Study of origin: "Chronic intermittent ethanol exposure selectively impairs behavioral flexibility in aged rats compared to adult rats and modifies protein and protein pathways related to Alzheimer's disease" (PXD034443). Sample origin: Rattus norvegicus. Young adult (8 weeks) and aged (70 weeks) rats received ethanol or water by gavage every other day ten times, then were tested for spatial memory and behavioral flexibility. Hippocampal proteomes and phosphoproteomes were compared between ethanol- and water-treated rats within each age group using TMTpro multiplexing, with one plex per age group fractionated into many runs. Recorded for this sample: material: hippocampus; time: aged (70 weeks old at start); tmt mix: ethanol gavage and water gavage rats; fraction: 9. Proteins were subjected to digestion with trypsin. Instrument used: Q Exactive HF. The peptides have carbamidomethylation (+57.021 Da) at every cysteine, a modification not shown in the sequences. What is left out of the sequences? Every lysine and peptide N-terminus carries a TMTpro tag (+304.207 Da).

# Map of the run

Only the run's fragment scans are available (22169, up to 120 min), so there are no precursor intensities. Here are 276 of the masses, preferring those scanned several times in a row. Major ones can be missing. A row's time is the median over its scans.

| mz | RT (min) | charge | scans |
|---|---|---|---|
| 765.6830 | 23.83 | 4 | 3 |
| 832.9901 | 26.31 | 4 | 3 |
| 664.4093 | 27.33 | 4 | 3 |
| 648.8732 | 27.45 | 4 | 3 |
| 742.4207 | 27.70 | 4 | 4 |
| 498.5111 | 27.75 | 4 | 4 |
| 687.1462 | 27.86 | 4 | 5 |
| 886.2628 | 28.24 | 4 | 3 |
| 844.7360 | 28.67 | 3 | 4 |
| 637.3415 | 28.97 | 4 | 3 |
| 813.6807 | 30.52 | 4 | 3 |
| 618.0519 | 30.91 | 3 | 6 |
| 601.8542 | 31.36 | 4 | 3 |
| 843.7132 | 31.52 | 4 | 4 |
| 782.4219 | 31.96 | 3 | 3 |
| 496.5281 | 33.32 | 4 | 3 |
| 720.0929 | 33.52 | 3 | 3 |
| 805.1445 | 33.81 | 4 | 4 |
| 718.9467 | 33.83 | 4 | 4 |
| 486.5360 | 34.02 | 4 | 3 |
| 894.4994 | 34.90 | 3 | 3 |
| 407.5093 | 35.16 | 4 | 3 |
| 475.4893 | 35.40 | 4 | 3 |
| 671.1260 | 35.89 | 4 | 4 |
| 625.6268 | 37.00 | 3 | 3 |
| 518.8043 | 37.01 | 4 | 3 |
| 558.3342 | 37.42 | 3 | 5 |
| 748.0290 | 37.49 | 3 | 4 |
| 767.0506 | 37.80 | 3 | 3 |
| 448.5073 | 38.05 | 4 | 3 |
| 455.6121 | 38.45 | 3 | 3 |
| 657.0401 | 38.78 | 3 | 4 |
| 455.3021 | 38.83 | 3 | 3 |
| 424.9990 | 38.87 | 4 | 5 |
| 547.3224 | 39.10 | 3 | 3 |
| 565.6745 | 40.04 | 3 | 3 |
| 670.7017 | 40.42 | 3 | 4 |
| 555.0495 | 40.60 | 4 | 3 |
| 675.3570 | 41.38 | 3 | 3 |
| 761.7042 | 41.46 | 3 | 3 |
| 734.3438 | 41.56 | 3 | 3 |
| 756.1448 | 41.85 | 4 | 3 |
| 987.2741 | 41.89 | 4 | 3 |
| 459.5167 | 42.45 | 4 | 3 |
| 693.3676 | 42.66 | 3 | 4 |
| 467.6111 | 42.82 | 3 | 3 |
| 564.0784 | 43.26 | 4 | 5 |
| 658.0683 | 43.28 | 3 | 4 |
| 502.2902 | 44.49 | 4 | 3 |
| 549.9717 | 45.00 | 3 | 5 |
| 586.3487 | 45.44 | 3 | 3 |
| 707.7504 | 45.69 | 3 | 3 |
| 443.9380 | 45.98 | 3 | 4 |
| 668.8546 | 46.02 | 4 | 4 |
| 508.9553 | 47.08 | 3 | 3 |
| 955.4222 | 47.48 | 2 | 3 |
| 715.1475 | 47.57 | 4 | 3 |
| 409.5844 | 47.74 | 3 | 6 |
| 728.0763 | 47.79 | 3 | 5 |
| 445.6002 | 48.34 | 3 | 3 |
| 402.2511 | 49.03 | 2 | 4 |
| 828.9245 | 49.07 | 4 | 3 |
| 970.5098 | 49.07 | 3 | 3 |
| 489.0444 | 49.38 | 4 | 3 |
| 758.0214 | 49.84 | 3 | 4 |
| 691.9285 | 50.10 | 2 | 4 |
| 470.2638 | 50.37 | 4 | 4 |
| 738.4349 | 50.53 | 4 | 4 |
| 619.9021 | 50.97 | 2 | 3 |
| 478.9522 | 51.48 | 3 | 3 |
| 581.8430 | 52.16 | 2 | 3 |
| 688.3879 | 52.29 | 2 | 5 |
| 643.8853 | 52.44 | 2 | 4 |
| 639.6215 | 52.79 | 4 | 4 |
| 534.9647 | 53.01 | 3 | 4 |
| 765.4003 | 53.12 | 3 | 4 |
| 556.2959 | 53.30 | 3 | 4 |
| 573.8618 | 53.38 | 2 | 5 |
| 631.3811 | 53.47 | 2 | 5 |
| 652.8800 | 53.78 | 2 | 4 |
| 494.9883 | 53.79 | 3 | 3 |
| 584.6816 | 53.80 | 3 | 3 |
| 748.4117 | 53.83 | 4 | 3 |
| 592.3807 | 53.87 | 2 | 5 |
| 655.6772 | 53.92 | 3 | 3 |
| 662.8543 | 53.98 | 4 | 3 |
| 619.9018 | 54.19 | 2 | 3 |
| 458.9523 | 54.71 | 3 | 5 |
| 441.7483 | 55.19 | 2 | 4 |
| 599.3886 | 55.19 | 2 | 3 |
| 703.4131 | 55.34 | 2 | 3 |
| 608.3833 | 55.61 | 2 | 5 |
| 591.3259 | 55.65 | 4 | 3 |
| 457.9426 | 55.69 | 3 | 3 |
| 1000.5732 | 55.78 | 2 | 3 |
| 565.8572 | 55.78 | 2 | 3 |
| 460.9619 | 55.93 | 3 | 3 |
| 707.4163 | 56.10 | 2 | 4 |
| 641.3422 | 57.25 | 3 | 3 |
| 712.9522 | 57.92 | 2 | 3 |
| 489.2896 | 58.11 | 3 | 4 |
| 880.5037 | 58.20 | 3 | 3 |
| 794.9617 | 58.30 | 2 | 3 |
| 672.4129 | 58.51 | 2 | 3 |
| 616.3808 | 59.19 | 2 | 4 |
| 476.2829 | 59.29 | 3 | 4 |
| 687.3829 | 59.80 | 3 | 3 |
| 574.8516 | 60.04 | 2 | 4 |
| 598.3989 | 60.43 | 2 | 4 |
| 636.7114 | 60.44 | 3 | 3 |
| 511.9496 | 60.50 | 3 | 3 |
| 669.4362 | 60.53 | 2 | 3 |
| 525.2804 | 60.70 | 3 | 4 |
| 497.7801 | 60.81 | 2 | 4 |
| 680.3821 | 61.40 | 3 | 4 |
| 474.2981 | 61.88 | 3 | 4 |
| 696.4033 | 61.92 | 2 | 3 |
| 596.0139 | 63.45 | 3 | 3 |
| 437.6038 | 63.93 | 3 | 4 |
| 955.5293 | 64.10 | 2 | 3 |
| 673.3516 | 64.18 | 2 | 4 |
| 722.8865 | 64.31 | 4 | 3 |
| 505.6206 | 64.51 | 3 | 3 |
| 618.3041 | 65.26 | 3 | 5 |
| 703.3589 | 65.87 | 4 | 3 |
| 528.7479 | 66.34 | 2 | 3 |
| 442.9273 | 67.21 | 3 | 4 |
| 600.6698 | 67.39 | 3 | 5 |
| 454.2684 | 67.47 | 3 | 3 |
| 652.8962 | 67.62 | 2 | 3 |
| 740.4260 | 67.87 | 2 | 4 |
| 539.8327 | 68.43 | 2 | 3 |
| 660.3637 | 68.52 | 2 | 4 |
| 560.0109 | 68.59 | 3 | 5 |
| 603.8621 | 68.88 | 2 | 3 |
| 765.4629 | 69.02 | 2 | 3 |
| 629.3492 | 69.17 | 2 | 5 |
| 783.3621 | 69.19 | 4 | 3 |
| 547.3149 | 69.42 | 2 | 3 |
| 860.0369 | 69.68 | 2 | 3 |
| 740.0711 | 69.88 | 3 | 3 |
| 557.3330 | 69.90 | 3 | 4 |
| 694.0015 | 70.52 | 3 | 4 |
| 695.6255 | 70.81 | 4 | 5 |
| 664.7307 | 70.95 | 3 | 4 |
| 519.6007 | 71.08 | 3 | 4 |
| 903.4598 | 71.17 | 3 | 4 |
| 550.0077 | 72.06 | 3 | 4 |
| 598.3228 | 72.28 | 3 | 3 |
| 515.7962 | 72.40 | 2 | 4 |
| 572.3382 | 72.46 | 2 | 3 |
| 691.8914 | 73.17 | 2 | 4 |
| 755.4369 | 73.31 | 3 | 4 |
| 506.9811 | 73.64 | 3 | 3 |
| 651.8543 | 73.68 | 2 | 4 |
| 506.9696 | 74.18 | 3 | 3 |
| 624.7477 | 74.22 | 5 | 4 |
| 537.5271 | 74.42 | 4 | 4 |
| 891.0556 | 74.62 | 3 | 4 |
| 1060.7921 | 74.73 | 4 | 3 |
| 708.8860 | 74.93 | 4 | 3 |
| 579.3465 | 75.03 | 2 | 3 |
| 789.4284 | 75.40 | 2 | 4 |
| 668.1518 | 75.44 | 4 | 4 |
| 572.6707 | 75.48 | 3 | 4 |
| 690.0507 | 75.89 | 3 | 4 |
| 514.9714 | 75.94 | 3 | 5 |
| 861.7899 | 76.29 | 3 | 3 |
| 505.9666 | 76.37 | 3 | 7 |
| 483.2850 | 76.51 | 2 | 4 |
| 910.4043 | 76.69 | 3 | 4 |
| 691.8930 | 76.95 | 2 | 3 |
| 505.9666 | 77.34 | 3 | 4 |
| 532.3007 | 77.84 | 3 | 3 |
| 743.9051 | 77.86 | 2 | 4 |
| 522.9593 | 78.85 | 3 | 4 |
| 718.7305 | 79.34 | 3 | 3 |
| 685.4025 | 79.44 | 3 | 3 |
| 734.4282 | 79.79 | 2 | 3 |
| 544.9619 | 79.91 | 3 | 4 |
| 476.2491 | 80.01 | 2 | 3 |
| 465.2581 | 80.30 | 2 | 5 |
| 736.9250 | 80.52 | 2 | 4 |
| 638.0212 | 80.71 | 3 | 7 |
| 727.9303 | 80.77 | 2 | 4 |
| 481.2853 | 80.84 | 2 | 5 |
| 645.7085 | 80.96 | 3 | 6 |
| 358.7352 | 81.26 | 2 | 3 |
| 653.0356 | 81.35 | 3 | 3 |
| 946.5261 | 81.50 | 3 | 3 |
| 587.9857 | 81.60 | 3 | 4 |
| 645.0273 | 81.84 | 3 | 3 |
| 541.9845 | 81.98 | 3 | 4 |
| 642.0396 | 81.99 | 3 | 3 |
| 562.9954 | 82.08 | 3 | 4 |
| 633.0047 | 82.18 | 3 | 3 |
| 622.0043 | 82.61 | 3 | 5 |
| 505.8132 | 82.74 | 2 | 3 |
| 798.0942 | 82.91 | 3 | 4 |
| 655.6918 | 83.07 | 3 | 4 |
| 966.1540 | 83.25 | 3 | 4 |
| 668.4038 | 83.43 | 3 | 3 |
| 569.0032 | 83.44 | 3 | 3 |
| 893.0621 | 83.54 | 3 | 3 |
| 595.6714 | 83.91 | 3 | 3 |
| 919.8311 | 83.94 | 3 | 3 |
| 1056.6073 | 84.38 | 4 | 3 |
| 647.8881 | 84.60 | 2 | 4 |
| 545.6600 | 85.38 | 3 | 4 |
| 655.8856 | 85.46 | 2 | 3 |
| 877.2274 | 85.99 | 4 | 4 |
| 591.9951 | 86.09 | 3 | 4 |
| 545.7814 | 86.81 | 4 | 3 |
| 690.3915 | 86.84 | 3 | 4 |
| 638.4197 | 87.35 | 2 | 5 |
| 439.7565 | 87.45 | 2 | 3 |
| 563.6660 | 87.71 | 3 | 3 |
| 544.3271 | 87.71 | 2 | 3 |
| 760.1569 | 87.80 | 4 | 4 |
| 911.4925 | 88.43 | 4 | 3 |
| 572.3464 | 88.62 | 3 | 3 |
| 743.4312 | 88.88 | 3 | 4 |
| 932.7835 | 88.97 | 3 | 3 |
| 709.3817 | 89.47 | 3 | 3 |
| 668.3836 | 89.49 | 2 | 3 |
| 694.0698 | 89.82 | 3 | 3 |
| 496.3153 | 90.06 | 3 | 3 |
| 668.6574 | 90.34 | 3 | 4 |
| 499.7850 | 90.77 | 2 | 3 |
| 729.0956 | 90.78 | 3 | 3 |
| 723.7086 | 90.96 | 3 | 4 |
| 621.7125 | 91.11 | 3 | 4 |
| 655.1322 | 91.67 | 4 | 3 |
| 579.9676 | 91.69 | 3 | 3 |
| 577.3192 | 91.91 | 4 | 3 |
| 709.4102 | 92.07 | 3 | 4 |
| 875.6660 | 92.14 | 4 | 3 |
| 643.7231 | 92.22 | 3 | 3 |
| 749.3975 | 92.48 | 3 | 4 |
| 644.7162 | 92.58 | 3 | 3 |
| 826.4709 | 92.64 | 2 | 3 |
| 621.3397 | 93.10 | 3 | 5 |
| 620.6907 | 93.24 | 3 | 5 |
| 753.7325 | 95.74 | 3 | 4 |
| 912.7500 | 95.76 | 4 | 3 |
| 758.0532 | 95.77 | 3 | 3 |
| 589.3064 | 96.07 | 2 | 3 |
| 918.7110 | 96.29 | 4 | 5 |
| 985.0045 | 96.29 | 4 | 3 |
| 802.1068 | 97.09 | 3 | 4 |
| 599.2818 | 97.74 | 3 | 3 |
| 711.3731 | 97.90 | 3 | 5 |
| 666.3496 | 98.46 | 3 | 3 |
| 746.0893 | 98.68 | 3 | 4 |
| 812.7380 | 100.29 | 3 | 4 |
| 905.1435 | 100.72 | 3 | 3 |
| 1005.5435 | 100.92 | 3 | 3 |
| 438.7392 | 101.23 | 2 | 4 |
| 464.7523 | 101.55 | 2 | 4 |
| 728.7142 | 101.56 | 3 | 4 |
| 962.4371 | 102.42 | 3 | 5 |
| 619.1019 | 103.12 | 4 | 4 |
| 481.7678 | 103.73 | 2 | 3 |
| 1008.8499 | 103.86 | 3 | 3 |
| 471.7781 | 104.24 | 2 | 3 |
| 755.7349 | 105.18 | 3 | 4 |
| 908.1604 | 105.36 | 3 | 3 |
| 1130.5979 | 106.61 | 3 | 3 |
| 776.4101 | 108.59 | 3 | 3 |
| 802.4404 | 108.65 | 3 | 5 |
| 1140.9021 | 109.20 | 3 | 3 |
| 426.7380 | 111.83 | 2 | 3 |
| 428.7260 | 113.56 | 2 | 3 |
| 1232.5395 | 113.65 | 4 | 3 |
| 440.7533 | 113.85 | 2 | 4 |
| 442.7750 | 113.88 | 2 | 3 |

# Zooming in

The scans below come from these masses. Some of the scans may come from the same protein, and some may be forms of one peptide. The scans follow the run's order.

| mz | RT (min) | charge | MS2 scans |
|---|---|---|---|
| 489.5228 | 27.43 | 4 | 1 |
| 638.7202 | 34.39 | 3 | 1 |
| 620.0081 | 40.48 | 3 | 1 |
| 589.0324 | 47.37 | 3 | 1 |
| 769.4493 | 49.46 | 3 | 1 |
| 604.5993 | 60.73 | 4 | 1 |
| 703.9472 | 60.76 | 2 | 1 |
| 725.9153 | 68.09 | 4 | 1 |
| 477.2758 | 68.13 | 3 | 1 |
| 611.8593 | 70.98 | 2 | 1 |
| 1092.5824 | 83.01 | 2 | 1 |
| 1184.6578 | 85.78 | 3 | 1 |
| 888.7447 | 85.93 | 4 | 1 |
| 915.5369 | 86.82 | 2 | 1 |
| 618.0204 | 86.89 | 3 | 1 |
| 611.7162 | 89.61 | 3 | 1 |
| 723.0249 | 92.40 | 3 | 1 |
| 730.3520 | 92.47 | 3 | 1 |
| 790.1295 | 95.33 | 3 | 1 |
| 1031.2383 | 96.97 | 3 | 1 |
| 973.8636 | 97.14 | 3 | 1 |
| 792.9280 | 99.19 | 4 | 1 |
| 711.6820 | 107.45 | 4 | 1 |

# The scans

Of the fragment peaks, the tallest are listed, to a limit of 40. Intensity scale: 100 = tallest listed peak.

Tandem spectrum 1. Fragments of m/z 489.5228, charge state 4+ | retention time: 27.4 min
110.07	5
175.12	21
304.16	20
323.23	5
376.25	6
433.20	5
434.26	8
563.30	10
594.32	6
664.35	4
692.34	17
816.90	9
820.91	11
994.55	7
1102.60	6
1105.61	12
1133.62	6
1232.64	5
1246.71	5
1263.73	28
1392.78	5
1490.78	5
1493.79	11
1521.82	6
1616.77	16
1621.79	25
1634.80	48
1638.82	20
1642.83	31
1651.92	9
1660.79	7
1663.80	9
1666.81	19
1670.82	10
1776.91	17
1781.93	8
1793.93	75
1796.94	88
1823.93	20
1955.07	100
Annotated peaks:
- y1 +R, 175.12
- y2 +E, 304.16
- y3 +E, 433.20
- y5 +KE, 994.55
- y7 +LR, 1263.73
- y8 +E, 1392.78
- y9 +E, 1521.82
- b1 +E, 434.26
- b2 +E, 563.30
- b3 +E, 692.34
- b8, 1651.92
- b9(3+) +E, 594.32
- y6-NH3, 1133.62
- y7-NH3, 1246.71
- a3, 664.35
- p, 1955.07
Top hit: EEELRKEEER
Assignment confidence: 0.99
Protein: Drebrin (Dbn1, Q07266)

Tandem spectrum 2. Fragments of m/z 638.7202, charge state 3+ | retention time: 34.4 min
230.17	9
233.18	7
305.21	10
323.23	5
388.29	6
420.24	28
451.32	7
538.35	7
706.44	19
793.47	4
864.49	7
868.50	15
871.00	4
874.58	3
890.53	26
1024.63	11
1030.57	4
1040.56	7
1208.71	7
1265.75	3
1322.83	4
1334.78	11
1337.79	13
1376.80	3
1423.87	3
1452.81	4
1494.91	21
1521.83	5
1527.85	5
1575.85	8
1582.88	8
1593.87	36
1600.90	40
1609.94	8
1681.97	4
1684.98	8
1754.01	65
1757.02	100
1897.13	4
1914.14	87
Annotated peaks:
- y1 +K, 451.32
- y2 +S, 538.35
- y4 +PA, 706.44
- y5 +S, 793.47
- y6 +P, 890.53
- y7 +K, 1322.83
- y8 +T, 1423.87
- y9 +A, 1494.91
- b1 +N[+0.9840], 420.24
- b4 +ATK, 1024.63
- b6 +PS, 1208.71
- b8 +PA, 1376.80
- p, 1914.14
- cleaved tag, 305.21
Top hit: N[+0.9840]ATKPSPASK
Assignment confidence: 0.99
Protein: Sideroflexin-5 (Sfxn5, Q8CFD0)

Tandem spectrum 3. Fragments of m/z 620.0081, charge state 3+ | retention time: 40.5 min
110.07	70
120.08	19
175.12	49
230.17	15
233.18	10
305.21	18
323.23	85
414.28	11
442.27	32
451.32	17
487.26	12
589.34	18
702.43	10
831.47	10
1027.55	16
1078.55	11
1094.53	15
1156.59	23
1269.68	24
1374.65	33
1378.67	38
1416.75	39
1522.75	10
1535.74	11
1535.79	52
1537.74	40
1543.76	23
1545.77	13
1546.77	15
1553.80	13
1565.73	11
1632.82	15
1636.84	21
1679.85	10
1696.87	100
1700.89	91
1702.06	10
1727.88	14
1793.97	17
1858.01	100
Annotated peaks: none made
Top hit: unknown

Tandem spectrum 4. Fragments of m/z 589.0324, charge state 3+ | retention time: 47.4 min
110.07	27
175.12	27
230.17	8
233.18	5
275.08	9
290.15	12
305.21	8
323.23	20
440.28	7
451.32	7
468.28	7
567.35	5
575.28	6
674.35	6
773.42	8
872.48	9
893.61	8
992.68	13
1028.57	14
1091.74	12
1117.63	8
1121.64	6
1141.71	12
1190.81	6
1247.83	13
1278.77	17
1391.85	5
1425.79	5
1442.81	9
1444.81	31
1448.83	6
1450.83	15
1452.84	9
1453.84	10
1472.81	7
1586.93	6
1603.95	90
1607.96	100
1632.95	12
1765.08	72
Annotated peaks:
- y1 +R, 175.12
- y2 +D, 290.15
- y5 +GVE, 575.28
- y6 +V, 674.35
- y7 +V, 773.42
- y8 +V, 872.48
- y10 +GV, 1028.57
- b3 +KGV, 893.61
- b4 +V, 992.68
- b5 +V, 1091.74
- b6 +V, 1190.81
- b7 +G, 1247.83
- p, 1765.08
- cleaved tag, 305.21
Top hit: KGVVVVGVEDR
Assignment confidence: 0.99
Protein: Translational activator of cytochrome c oxidase 1 (Taco1, B2RYT9)

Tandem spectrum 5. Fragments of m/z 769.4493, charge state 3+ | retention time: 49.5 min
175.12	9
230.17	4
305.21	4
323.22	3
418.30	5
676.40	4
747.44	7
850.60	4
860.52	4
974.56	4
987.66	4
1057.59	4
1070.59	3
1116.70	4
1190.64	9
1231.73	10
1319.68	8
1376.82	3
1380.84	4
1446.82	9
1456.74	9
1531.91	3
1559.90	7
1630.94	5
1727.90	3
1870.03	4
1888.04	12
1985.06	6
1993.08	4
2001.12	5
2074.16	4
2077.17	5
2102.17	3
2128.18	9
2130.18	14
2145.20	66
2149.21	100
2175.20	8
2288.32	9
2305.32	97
Annotated peaks:
- y1 +R, 175.12
- y6, 676.40
- y7 +A, 747.44
- y8 +L, 860.52
- y9 +N, 974.56
- y11 +DT, 1190.64
- y12 +E, 1319.68
- y13 +H, 1456.74
- b1 +L, 418.30
- b2 +K, 850.60
- b3 +H, 987.66
- b4 +E, 1116.70
- b5 +D, 1231.73
- b7 +TN, 1446.82
- b8 +L, 1559.90
- b9 +A, 1630.94
- y10-H2O, 1057.59
- b12-H2O, 1888.04
- b13-H2O, 2001.12
- a8, 1531.91
- cleaved tag, 305.21
Top hit: LKHEDTNLASSTLLR
Assignment confidence: 0.85
Close rivals: LKHEDTNLASSTILR (prob. 0.10)
I/L variants: identical fragment masses.
Protein: Beta-arrestin-1 (Arrb1, P29066) (or a close relative)

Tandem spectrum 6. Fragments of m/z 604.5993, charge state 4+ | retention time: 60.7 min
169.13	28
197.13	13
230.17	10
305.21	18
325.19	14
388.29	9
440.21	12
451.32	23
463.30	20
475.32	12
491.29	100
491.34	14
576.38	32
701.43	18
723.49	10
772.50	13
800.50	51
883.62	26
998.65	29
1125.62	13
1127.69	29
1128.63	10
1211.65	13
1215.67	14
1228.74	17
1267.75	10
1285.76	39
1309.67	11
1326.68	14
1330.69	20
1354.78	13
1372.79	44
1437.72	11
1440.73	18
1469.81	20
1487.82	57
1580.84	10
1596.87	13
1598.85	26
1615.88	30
Annotated peaks:
- y1 +K, 451.32
- y2 +K, 883.62
- y3 +D, 998.65
- y4 +E, 1127.69
- y5 +T, 1228.74
- y6 +G, 1285.76
- y7 +S, 1372.79
- y8 +D, 1487.82
- y9 +Q, 1615.88
- b1 +W, 491.29
- b3 +LP, 701.43
- b4 +V, 800.50
- y6-H2O, 1267.75
- y7-H2O, 1354.78
- y8-H2O, 1469.81
- y9-NH3, 1598.85
- a1, 463.30
- a2, 576.38
- a4, 772.50
- int. PV-CO, 169.13
- int. PV, 197.13
- int. PVQ, 325.19
- int. PVQD, 440.21
- cleaved tag, 305.21
Top hit: WLPVQDSGTEDKK
Assignment confidence: 0.99
Protein: Signal peptidase complex subunit 1 (Spcs1, D3ZFK5)

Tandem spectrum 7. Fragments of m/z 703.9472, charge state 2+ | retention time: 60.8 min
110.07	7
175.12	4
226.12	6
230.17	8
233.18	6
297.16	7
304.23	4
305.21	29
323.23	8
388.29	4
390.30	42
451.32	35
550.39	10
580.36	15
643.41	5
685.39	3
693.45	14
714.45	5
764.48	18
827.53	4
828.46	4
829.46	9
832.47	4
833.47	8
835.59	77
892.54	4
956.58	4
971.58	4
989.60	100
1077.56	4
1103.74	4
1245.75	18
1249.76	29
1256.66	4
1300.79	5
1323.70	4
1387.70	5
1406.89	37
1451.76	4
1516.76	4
Annotated peaks:
- y1 +K, 451.32
- y2 +E, 580.36
- y3 +L, 693.45
- y4 +A, 764.48
- y5 +Q, 892.54
- y6 +P, 989.60
- b3 +IPQ, 643.41
- b4 +A, 714.45
- b5 +L, 827.53
- b6 +E, 956.58
- y6-H2O, 971.58
- a1, 390.30
- p, 1406.89
- int. PQ, 226.12
- int. PQA, 297.16
- cleaved tag, 305.21
Top hit: IPQALEK
Assignment confidence: 0.99
Protein: Splicing factor 3b, subunit 2 (Predicted), isoform CRA_a (Sf3b2, A6HZ38)

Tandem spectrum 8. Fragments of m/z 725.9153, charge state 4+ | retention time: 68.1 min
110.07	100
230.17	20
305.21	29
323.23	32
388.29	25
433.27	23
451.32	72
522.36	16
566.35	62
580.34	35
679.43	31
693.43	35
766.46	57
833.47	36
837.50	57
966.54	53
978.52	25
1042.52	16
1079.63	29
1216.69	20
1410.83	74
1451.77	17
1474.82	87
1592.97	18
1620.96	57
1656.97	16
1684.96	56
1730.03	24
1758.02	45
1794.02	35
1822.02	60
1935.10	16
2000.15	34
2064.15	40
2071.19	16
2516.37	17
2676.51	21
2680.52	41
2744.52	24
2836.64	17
Annotated peaks:
- y1 +K, 451.32
- y2 +D, 566.35
- y3 +L, 679.43
- y4 +S, 766.46
- y5 +A, 837.50
- y6 +E, 966.54
- y7 +L, 1079.63
- y8 +H, 1216.69
- b1 +Q, 433.27
- b2 +F, 580.34
- b3 +L, 693.43
- b6 +M[+15.9949]SD, 1042.52
- b7 +K, 1474.82
- b9 +PL, 1684.96
- b10 +H, 1822.02
- b11 +L, 1935.10
- b12 +E, 2064.15
- b6-CH4SO, 978.52
- b7-CH4SO, 1410.83
- b9-CH4SO, 1620.96
- b10-CH4SO, 1758.02
- b12-CH4SO, 2000.15
- b13-CH4SO, 2071.19
- a9, 1656.97
- a10, 1794.02
- imm(H), 110.07
- cleaved tag, 305.21
Top hit: QFLM[+15.9949]SDKPLHLEASLDK
Assignment confidence: 0.99
Protein: Beta-arrestin-1 (Arrb1, P29066)

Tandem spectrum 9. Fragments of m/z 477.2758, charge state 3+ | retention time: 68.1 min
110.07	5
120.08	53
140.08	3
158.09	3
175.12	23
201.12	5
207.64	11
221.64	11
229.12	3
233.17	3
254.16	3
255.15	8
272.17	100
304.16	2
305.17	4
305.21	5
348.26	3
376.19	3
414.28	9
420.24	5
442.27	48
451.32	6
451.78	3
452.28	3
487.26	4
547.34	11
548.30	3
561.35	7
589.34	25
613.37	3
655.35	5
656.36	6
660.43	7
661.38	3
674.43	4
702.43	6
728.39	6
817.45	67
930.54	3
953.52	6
Annotated peaks:
- y1 +R, 175.12
- y2 +P, 272.17
- y5 +IID, 613.37
- y6 +D, 728.39
- b1 +H, 442.27
- b1(2+), 221.64
- b2 +F, 589.34
- b3 +L, 702.43
- b4 +D, 817.45
- b5 +I, 930.54
- y1-NH3, 158.09
- y2-H2O, 254.16
- y2-NH3, 255.15
- a1, 414.28
- a2, 561.35
- a3, 674.43
- int. LD-CO, 201.12
- int. LD, 229.12
- int. FLD, 376.19
- imm(H), 110.07
- imm(F), 120.08
- cleaved tag, 305.21
Top hit: HFLDIIDPR
Assignment confidence: 0.99
Protein: Sideroflexin-5 (Sfxn5, Q8CFD0)

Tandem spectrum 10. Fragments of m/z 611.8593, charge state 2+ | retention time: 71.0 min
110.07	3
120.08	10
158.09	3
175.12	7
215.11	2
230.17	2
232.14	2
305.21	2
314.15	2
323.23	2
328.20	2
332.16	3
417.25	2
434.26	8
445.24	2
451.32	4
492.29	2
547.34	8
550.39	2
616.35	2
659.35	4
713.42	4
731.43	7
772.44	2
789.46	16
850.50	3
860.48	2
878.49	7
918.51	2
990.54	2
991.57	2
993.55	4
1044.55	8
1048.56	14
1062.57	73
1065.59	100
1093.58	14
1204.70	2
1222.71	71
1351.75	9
Annotated peaks:
- y1 +R, 175.12
- y2 +G, 232.14
- y4 +FL, 492.29
- y7 +LPS, 789.46
- b1 +E, 434.26
- b2 +L, 547.34
- b4 +PS, 731.43
- b5 +F, 878.49
- b6 +L, 991.57
- y1-NH3, 158.09
- y2-NH3, 215.11
- y3-NH3, 328.20
- y6-NH3, 659.35
- y7-NH3, 772.44
- b4-H2O, 713.42
- b5-H2O, 860.48
- a5, 850.50
- p, 1222.71
- int. PSF-H2O, 314.15
- int. PSF, 332.16
- int. LPSF, 445.24
- imm(F), 120.08
- cleaved tag, 305.21
Top hit: ELPSFLGR
Assignment confidence: 0.99
Protein: Protein S100-A4 (S100a4, P05942)

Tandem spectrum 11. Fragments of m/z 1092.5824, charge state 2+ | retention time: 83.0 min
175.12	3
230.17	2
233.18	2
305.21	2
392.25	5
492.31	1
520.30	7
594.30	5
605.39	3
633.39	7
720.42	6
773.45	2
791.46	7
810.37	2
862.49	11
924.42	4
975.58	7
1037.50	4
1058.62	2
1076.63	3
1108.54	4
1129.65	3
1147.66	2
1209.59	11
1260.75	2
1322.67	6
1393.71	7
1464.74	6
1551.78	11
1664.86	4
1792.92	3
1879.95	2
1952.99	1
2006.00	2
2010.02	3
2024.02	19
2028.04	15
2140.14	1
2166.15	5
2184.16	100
Annotated peaks:
- y1 +R, 175.12
- y5, 594.30
- y7 +SE, 810.37
- y8 +N, 924.42
- y9 +L, 1037.50
- y10 +A, 1108.54
- y11 +T, 1209.59
- y12 +I, 1322.67
- y13 +A, 1393.71
- y14 +A, 1464.74
- y15 +S, 1551.78
- y16 +L, 1664.86
- y17 +Q, 1792.92
- b1 +S, 392.25
- b2 +Q, 520.30
- b3 +L, 633.39
- b4 +S, 720.42
- b5 +A, 791.46
- b6 +A, 862.49
- b7 +I, 975.58
- b8 +T, 1076.63
- b9 +A, 1147.66
- b10 +L, 1260.75
- b5-H2O, 773.45
- b8-H2O, 1058.62
- b9-H2O, 1129.65
- a2, 492.31
- a3, 605.39
- p, 2184.16
- cleaved tag, 305.21
Top hit: SQLSAAITALNSESNFAR
Assignment confidence: 0.99
Protein: Citrate synthase, mitochondrial (Cs, Q8VHF5)

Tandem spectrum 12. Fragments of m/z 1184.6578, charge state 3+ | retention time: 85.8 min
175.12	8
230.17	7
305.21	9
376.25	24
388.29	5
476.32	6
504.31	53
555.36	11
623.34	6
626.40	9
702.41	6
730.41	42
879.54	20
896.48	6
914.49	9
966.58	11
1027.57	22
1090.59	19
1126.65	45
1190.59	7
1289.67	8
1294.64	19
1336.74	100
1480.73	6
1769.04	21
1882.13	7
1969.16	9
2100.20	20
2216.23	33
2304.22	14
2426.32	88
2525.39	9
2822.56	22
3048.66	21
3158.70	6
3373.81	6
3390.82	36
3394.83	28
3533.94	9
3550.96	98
Annotated peaks:
- y1 +R, 175.12
- y5, 555.36
- y6 +A, 626.40
- y9 +PGV, 879.54
- y10 +S, 966.58
- y13 +PLC, 1336.74
- y14 +K, 1769.04
- y15 +L, 1882.13
- y16 +S, 1969.16
- y17 +M, 2100.20
- y22, 2525.39
- y25 +PSL, 2822.56
- y27 +PE, 3048.66
- b1 +A, 376.25
- b2 +Q, 504.31
- b4 +PE, 730.41
- b6 +PS, 914.49
- b7 +L, 1027.57
- b8 +V, 1126.65
- b16, 2216.23
- y28-H2O, 3158.70
- b6-H2O, 896.48
- a2, 476.32
- a4, 702.41
- int. PEPSLV, 623.34
- cleaved tag, 305.21
Top hit: AQPEPSLVPGGDMSLKPLCSPGVAPALVR
Assignment confidence: 0.99
Protein: SH2 domain containing 5 (Sh2d5, A0A096MJD8)

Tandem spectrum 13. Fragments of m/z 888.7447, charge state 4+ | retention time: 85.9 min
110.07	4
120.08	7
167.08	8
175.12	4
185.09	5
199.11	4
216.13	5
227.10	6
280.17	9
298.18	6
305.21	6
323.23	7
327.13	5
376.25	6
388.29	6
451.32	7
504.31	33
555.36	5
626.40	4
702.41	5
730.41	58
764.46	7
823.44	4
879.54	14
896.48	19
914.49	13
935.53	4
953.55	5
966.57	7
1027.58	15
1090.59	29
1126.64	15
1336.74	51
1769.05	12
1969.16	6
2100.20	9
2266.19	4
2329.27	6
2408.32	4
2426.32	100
Same neutral mass as scan 12, at another charge and at about the same time. Recurring here: scan 12's y5, y6, y9, y10, y13, y14, y16 and y17.
Annotated peaks:
- y1 +R, 175.12
- y5, 555.36
- y6 +A, 626.40
- y9 +PGV, 879.54
- y10 +S, 966.57
- y13 +PLC, 1336.74
- y14 +K, 1769.05
- y16 +SL, 1969.16
- y17 +M, 2100.20
- y20 +GGD, 2329.27
- b1 +A, 376.25
- b2 +Q, 504.31
- b4 +PE, 730.41
- b6 +PS, 914.49
- b7 +L, 1027.58
- b8 +V, 1126.64
- b6-H2O, 896.48
- a4, 702.41
- int. PS-H2O, 167.08
- int. PS, 185.09
- int. PE-CO, 199.11
- int. PE, 227.10
- int. PSL-H2O, 280.17
- int. PSL, 298.18
- int. PGGD, 327.13
- int. MSLK, 764.46
- cleaved tag, 305.21
Top hit: AQPEPSLVPGGDMSLKPLCSPGVAPALVR
Assignment confidence: 0.99
Protein: SH2 domain containing 5 (Sh2d5, A0A096MJD8)

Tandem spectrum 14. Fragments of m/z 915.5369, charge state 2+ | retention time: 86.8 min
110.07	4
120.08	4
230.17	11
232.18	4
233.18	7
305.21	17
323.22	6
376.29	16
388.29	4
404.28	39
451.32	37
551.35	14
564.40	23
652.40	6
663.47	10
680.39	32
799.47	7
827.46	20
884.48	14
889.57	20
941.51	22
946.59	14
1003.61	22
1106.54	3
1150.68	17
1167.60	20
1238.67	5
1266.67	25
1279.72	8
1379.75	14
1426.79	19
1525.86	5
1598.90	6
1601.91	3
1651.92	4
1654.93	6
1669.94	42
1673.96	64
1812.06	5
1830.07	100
Annotated peaks:
- y1 +K, 451.32
- y2 +L, 564.40
- y3 +V, 663.47
- y5 +PE, 889.57
- y6 +G, 946.59
- y7 +G, 1003.61
- y8 +F, 1150.68
- y9 +E, 1279.72
- y10 +F, 1426.79
- b1 +V, 404.28
- b2 +F, 551.35
- b3 +E, 680.39
- b4 +F, 827.46
- b5 +G, 884.48
- b6 +G, 941.51
- b8 +PE, 1167.60
- b9 +V, 1266.67
- b10 +L, 1379.75
- a1, 376.29
- a3, 652.40
- a4, 799.47
- a9, 1238.67
- p, 1830.07
- imm(F), 120.08
- cleaved tag, 305.21
Top hit: VFEFGGPEVLK
Assignment confidence: 0.99
Protein: Quinone oxidoreductase (Cryz, Q6AYT0)

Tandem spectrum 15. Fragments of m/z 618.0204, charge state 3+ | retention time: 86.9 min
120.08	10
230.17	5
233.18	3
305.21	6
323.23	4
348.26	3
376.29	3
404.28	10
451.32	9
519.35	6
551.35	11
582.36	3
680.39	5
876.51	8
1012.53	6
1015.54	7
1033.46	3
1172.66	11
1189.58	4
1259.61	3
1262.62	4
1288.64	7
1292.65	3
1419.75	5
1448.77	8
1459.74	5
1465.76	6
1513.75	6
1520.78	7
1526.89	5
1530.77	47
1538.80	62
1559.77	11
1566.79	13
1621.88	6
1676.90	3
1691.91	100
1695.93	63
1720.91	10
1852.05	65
Annotated peaks:
- y1 +K, 451.32
- y8, 1172.66
- y10 +FE, 1448.77
- b1 +V, 404.28
- b2 +F, 551.35
- b3 +E, 680.39
- b8, 1189.58
- a1, 376.29
- p, 1852.05
- imm(F), 120.08
- cleaved tag, 305.21
Top hit: VFEFGGPEVLK with a sodium ion in place of a proton (+21.982 Da); the site is not settled
Assignment confidence: 0.40
Protein: Quinone oxidoreductase (Cryz, Q6AYT0), if the peptide is right

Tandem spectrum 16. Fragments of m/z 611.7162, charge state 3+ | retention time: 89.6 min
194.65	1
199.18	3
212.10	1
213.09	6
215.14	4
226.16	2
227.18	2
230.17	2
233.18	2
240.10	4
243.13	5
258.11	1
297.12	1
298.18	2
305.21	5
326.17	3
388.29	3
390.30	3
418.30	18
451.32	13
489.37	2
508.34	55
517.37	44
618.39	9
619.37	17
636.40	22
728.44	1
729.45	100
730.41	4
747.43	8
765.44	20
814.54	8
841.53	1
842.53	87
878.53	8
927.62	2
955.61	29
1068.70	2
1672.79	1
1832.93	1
Annotated peaks:
- y1 +K, 451.32
- y1(2+), 226.16
- y2 +G, 508.34
- y3 +Q, 636.40
- y4 +E, 765.44
- y5 +L, 878.53
- b1 +I, 418.30
- b2 +V, 517.37
- b4 +PN[+0.9840], 729.45
- b5 +I, 842.53
- b6 +L, 955.61
- b7 +L, 1068.70
- y3-H2O, 618.39
- y3-NH3, 619.37
- y4-H2O, 747.43
- a1, 390.30
- a2, 489.37
- a5, 814.54
- a6, 927.62
- int. IL-CO, 199.18
- int. PN[+0.9840], 213.09
- int. LE-CO, 215.14
- int. IL, 227.18
- int. EQ-H2O, 240.10
- int. LE, 243.13
- int. EQ, 258.11
- int. PN[+0.9840]I, 326.17
- cleaved tag, 305.21
Top hit: IVPN[+0.9840]ILLEQGK
Assignment confidence: 0.98
Protein: Citrate synthase, mitochondrial (Cs, Q8VHF5)

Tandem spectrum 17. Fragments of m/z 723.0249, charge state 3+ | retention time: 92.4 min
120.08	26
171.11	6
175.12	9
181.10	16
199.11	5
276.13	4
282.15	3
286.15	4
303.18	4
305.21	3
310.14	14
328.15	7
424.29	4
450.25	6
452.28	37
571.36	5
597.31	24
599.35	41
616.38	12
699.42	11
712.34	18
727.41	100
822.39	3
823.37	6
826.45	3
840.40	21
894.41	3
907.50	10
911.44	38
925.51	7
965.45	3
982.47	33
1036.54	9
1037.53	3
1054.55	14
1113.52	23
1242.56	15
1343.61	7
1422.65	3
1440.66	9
Annotated peaks:
- y1 +R, 175.12
- y2 +Q, 303.18
- y3 +F, 450.25
- y4 +F, 597.31
- y5 +D, 712.34
- y6 +Q, 840.40
- y7 +A, 911.44
- y8 +A, 982.47
- y9 +M, 1113.52
- y10 +E, 1242.56
- y11 +T, 1343.61
- y12 +P, 1440.66
- b1 +F, 452.28
- b2 +F, 599.35
- b3 +Q, 727.41
- b5 +PT, 925.51
- b6 +E, 1054.55
- y2-NH3, 286.15
- y6-H2O, 822.39
- y6-NH3, 823.37
- y7-NH3, 894.41
- y8-NH3, 965.45
- y12-H2O, 1422.65
- b5-H2O, 907.50
- b6-H2O, 1036.54
- b6-NH3, 1037.53
- a1, 424.29
- a2, 571.36
- a3, 699.42
- int. PT-CO, 171.11
- int. PT-H2O, 181.10
- int. PT, 199.11
- int. FQ, 276.13
- int. PTE-H2O, 310.14
- int. PTE, 328.15
- imm(F), 120.08
- cleaved tag, 305.21
Top hit: FFQPTEMAAQDFFQR
Assignment confidence: 0.99
Protein: AP-2 complex subunit alpha (Ap2a1, A0A8I6A4J2)

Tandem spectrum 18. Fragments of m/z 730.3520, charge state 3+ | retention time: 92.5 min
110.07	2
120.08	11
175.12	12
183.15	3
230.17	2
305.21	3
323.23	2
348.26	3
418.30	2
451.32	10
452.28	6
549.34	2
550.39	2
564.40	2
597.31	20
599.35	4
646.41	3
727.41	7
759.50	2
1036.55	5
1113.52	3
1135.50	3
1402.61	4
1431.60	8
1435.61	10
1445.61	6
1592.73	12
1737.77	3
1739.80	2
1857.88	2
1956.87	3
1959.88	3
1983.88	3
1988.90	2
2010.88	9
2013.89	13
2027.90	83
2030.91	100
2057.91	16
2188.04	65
Relative to scan 17, the neutral mass is about 21.98 Da heavier. Shared peaks include scan 17's b1, b2, b3, y1, y4 and y9.
Annotated peaks:
- y1 +R, 175.12
- y4 +FFQ, 597.31
- y9, 1113.52
- y14, 1737.77
- b1 +F, 452.28
- b2 +F, 599.35
- b3 +Q, 727.41
- b11, 1592.73
- b12 +F, 1739.80
- y12-NH3, 1445.61
- imm(F), 120.08
- cleaved tag, 305.21
Top hit: FFQPTEMAAQDFFQR + a sodium ion in place of a proton (+21.982 Da) (site open)
Assignment confidence: 0.90
Protein: AP-2 complex subunit alpha (Ap2a1, A0A8I6A4J2)

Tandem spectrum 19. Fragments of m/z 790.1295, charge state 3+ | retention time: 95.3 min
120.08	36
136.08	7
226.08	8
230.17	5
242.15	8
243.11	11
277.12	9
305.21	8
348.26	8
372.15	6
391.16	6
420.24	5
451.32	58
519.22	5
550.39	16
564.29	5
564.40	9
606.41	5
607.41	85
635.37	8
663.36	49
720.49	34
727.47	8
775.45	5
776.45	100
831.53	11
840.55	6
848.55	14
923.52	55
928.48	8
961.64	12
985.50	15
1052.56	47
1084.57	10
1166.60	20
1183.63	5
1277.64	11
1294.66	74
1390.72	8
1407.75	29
Annotated peaks:
- y1 +K, 451.32
- y2 +V, 550.39
- y3 +G, 607.41
- y4 +I, 720.49
- y5 +Q, 848.55
- y6 +L, 961.64
- b1 +N[+0.9840], 420.24
- b3 +SG, 564.29
- b4 +V, 663.36
- b5 +L, 776.45
- b6 +F, 923.52
- b7 +E, 1052.56
- b8 +N, 1166.60
- b9 +Q, 1294.66
- b10 +L, 1407.75
- y5-NH3, 831.53
- b9-NH3, 1277.64
- b10-NH3, 1390.72
- a4, 635.37
- int. QL, 242.15
- int. NQ, 243.11
- int. FE, 277.12
- int. ENQ, 372.15
- int. FEN, 391.16
- int. FENQ, 519.22
- imm(F), 120.08
- cleaved tag, 305.21
Top hit: N[+0.9840]SGVLFENQLLQIGVK
Assignment confidence: 0.99
Protein: AP-2 complex subunit alpha (Ap2a1, A0A8I6A4J2)

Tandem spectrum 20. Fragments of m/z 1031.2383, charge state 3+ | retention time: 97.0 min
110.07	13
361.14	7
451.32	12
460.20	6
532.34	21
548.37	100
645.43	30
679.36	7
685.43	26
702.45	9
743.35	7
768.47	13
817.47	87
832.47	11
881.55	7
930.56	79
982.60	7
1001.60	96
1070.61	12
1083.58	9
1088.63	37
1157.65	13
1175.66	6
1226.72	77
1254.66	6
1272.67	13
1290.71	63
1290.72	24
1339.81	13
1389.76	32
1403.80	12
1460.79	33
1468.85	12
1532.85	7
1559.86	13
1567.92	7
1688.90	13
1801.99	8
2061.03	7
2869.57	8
Annotated peaks:
- y1 +K, 451.32
- y2 +P, 548.37
- y3 +H, 685.43
- y4 +M[+15.9949], 832.47
- y8, 1290.72
- y9 +L, 1403.80
- y10 +E, 1532.85
- b3 +GGL, 532.34
- b4 +L, 645.43
- b5 +G, 702.45
- b6 +D, 817.47
- b7 +L, 930.56
- b8 +A, 1001.60
- b9 +S, 1088.63
- b10 +S, 1175.66
- b12 +DV, 1389.76
- b13 +A, 1460.79
- b14 +V, 1559.86
- b15 +E, 1688.90
- b16 +L, 1801.99
- b22(2+), 1272.67
- y4-CH4SO, 768.47
- y5-CH4SO, 881.55
- y6-CH4SO, 982.60
- y8-CH4SO, 1226.72
- y9-CH4SO, 1339.81
- y10-CH4SO, 1468.85
- y11-CH4SO, 1567.92
- b9-H2O, 1070.61
- b10-H2O, 1157.65
- int. ASSD, 361.14
- int. PFTLM[+15.9949]H, 743.35
- imm(H), 110.07
Top hit: GGLLGDLASSDVAVELPFTLM[+15.9949]HPK
Assignment confidence: 0.99
Protein: Beta-arrestin-1 (Arrb1, P29066)

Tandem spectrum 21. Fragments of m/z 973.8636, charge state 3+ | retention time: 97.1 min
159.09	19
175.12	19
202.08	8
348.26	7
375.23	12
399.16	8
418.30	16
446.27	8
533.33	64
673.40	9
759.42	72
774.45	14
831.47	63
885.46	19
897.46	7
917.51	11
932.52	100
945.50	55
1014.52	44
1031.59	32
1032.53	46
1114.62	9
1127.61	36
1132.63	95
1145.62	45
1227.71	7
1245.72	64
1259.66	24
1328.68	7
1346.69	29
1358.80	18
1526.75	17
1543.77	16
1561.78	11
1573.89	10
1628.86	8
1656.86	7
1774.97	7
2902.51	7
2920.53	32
Annotated peaks:
- y1 +R, 175.12
- y3 +TV, 375.23
- y4 +A, 446.27
- y6 +NL, 673.40
- y7 +T, 774.45
- y8 +G, 831.47
- y9 +T, 932.52
- y10 +V, 1031.59
- y11 +T, 1132.63
- y12 +L, 1245.72
- y13 +L, 1358.80
- y16 +GGT, 1573.89
- y18 +NS, 1774.97
- b1 +I, 418.30
- b2 +D, 533.33
- b4 +PE, 759.42
- b5 +W, 945.50
- b6 +S, 1032.53
- b7 +I, 1145.62
- b8 +N, 1259.66
- b9 +S, 1346.69
- b12 +GGT, 1561.78
- y11-H2O, 1114.62
- y12-H2O, 1227.71
- b6-H2O, 1014.52
- b7-H2O, 1127.61
- b9-H2O, 1328.68
- b12-H2O, 1543.77
- b13-H2O, 1656.86
- a5, 917.51
- int. NS, 202.08
- imm(W), 159.09
Top hit: IDPEWSINSGGTLLTVTGTNLATVR
Assignment confidence: 0.99
Protein: Plexin-A1 (Plxna1, A0A8I6AGW9)

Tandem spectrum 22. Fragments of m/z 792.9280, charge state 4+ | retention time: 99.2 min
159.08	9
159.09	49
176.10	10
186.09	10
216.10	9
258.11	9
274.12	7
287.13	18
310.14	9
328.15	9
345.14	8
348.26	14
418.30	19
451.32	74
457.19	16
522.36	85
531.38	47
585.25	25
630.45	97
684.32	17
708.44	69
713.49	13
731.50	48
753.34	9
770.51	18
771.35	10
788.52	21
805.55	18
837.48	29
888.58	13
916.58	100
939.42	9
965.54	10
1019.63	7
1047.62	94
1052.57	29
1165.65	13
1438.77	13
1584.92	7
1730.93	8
Annotated peaks:
- y1 +K, 451.32
- y2 +A, 522.36
- y3 +W, 708.44
- y4 +E, 837.48
- y5 +Q, 965.54
- y6 +S, 1052.57
- y7 +L, 1165.65
- y9 +SW, 1438.77
- b1 +L, 418.30
- b2 +L, 531.38
- b3 +V, 630.45
- b4 +T, 731.50
- b5 +G, 788.52
- b6 +Q, 916.58
- b7 +M, 1047.62
- b13, 1730.93
- b4-H2O, 713.49
- b5-H2O, 770.51
- a6, 888.58
- a7, 1019.63
- int. TG, 159.08
- int. GQ, 186.09
- int. SQ, 216.10
- int. EQ, 258.11
- int. SW, 274.12
- int. TGQ, 287.13
- int. PTE-H2O, 310.14
- int. PTE, 328.15
- int. SQE, 345.14
- int. PTEE, 457.19
- int. PTEEQ, 585.25
- int. PTEEQV, 684.32
- imm(W), 159.09
Top hit: LLVTGQMPTEEQVSWLSQEWAK
Assignment confidence: 0.99
Protein: Citrate synthase, mitochondrial (Cs, Q8VHF5)

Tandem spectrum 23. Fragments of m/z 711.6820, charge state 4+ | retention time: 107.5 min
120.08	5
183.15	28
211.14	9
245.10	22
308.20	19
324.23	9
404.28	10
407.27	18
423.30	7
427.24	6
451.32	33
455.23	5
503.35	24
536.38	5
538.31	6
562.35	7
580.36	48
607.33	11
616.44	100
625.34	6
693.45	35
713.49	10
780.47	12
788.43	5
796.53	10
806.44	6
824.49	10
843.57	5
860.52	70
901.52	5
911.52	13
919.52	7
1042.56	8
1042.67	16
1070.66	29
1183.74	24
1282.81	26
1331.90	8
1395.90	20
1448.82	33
Annotated peaks:
- y1 +K, 451.32
- y2 +E, 580.36
- y3 +L, 693.45
- y4 +M, 824.49
- y5 +S, 911.52
- y6 +M, 1042.56
- y10, 1448.82
- b1 +V, 404.28
- b2 +V, 503.35
- b3 +L, 616.44
- b4 +P, 713.49
- b5 +M[+15.9949], 860.52
- b7 +PI, 1070.66
- b8 +L, 1183.74
- b9 +V, 1282.81
- b10 +L, 1395.90
- y2-H2O, 562.35
- b5-CH4SO, 796.53
- b10-CH4SO, 1331.90
- a7, 1042.67
- int. LP-CO, 183.15
- int. LP, 211.14
- int. PM[+15.9949], 245.10
- int. LPP, 308.20
- int. PIL, 324.23
- int. VLPP, 407.27
- int. PILV, 423.30
- int. LPM[+15.9949]P, 455.23
- int. PILVL, 536.38
- int. PPIVM, 538.31
- int. PPIVMS, 625.34
Top hit: VVLPM[+15.9949]PILVLPPIVMSMLEK
Assignment confidence: 0.99
Protein: Sideroflexin-5 (Sfxn5, Q8CFD0)

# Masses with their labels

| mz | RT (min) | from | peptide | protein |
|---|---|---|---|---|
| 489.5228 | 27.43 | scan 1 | EEELRKEEER | Dbn1 |
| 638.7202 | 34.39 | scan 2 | N[+0.9840]ATKPSPASK | Sfxn5 |
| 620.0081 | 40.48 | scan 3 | unknown | - |
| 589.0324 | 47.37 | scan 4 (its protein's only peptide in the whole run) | KGVVVVGVEDR | Taco1 (rests on one peptide) |
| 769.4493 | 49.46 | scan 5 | LKHEDTNLASSTLLR | Arrb1 (or a close relative) |
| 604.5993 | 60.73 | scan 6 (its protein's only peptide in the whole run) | WLPVQDSGTEDKK | Spcs1 (rests on one peptide) |
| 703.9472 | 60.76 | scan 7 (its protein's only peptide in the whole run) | IPQALEK | Sf3b2 (rests on one peptide) |
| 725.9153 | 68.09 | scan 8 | QFLM[+15.9949]SDKPLHLEASLDK | Arrb1 |
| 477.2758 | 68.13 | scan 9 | HFLDIIDPR | Sfxn5 |
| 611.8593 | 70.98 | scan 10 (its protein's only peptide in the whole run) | ELPSFLGR | S100a4 (rests on one peptide) |
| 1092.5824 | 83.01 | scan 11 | SQLSAAITALNSESNFAR | Cs |
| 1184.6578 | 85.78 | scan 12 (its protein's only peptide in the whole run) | AQPEPSLVPGGDMSLKPLCSPGVAPALVR | Sh2d5 (rests on one peptide) |
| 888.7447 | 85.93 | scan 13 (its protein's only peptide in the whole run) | AQPEPSLVPGGDMSLKPLCSPGVAPALVR | Sh2d5 (rests on one peptide) |
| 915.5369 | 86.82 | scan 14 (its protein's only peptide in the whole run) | VFEFGGPEVLK | Cryz (rests on one peptide) |
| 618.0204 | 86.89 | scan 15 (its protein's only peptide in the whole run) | VFEFGGPEVLK plus a sodium ion in place of a proton (+21.982 Da), site not determined (only a guess) | Cryz, if the peptide is right (rests on one peptide) |
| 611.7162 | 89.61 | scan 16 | IVPN[+0.9840]ILLEQGK | Cs |
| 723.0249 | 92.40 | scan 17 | FFQPTEMAAQDFFQR | Ap2a1 |
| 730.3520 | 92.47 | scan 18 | FFQPTEMAAQDFFQR with a sodium ion in place of a proton (+21.982 Da); the site is not settled | Ap2a1 |
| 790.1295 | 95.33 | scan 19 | N[+0.9840]SGVLFENQLLQIGVK | Ap2a1 |
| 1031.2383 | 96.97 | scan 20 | GGLLGDLASSDVAVELPFTLM[+15.9949]HPK | Arrb1 |
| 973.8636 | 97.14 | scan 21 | IDPEWSINSGGTLLTVTGTNLATVR | Plxna1 |
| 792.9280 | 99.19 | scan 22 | LLVTGQMPTEEQVSWLSQEWAK | Cs |
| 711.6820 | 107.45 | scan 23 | VVLPM[+15.9949]PILVLPPIVMSMLEK | Sfxn5 |

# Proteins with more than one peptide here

- Scans 2, 9 and 23: 3 peptides of Sideroflexin-5 (Sfxn5, Q8CFD0). These scans cover residues 45-53, 155-164 and 259-278 of its 342 residues.
- Scans 5, 8 and 20: 3 peptides of Beta-arrestin-1 (Arrb1, P29066). These scans cover residues 189-205, 293-307 and 332-355 of its 418 residues. 1 of the peptides could also come from a close relative.
- Scans 11, 16 and 22: 3 peptides of Citrate synthase, mitochondrial (Cs, Q8VHF5). These scans cover residues 122-143, 166-183 and 383-393 of its 466 residues.
- Scans 17, 18 and 19: 2 peptides of AP-2 complex subunit alpha (Ap2a1, A0A8I6A4J2). These scans cover residues 786-801 and 904-918 of its 1017 residues.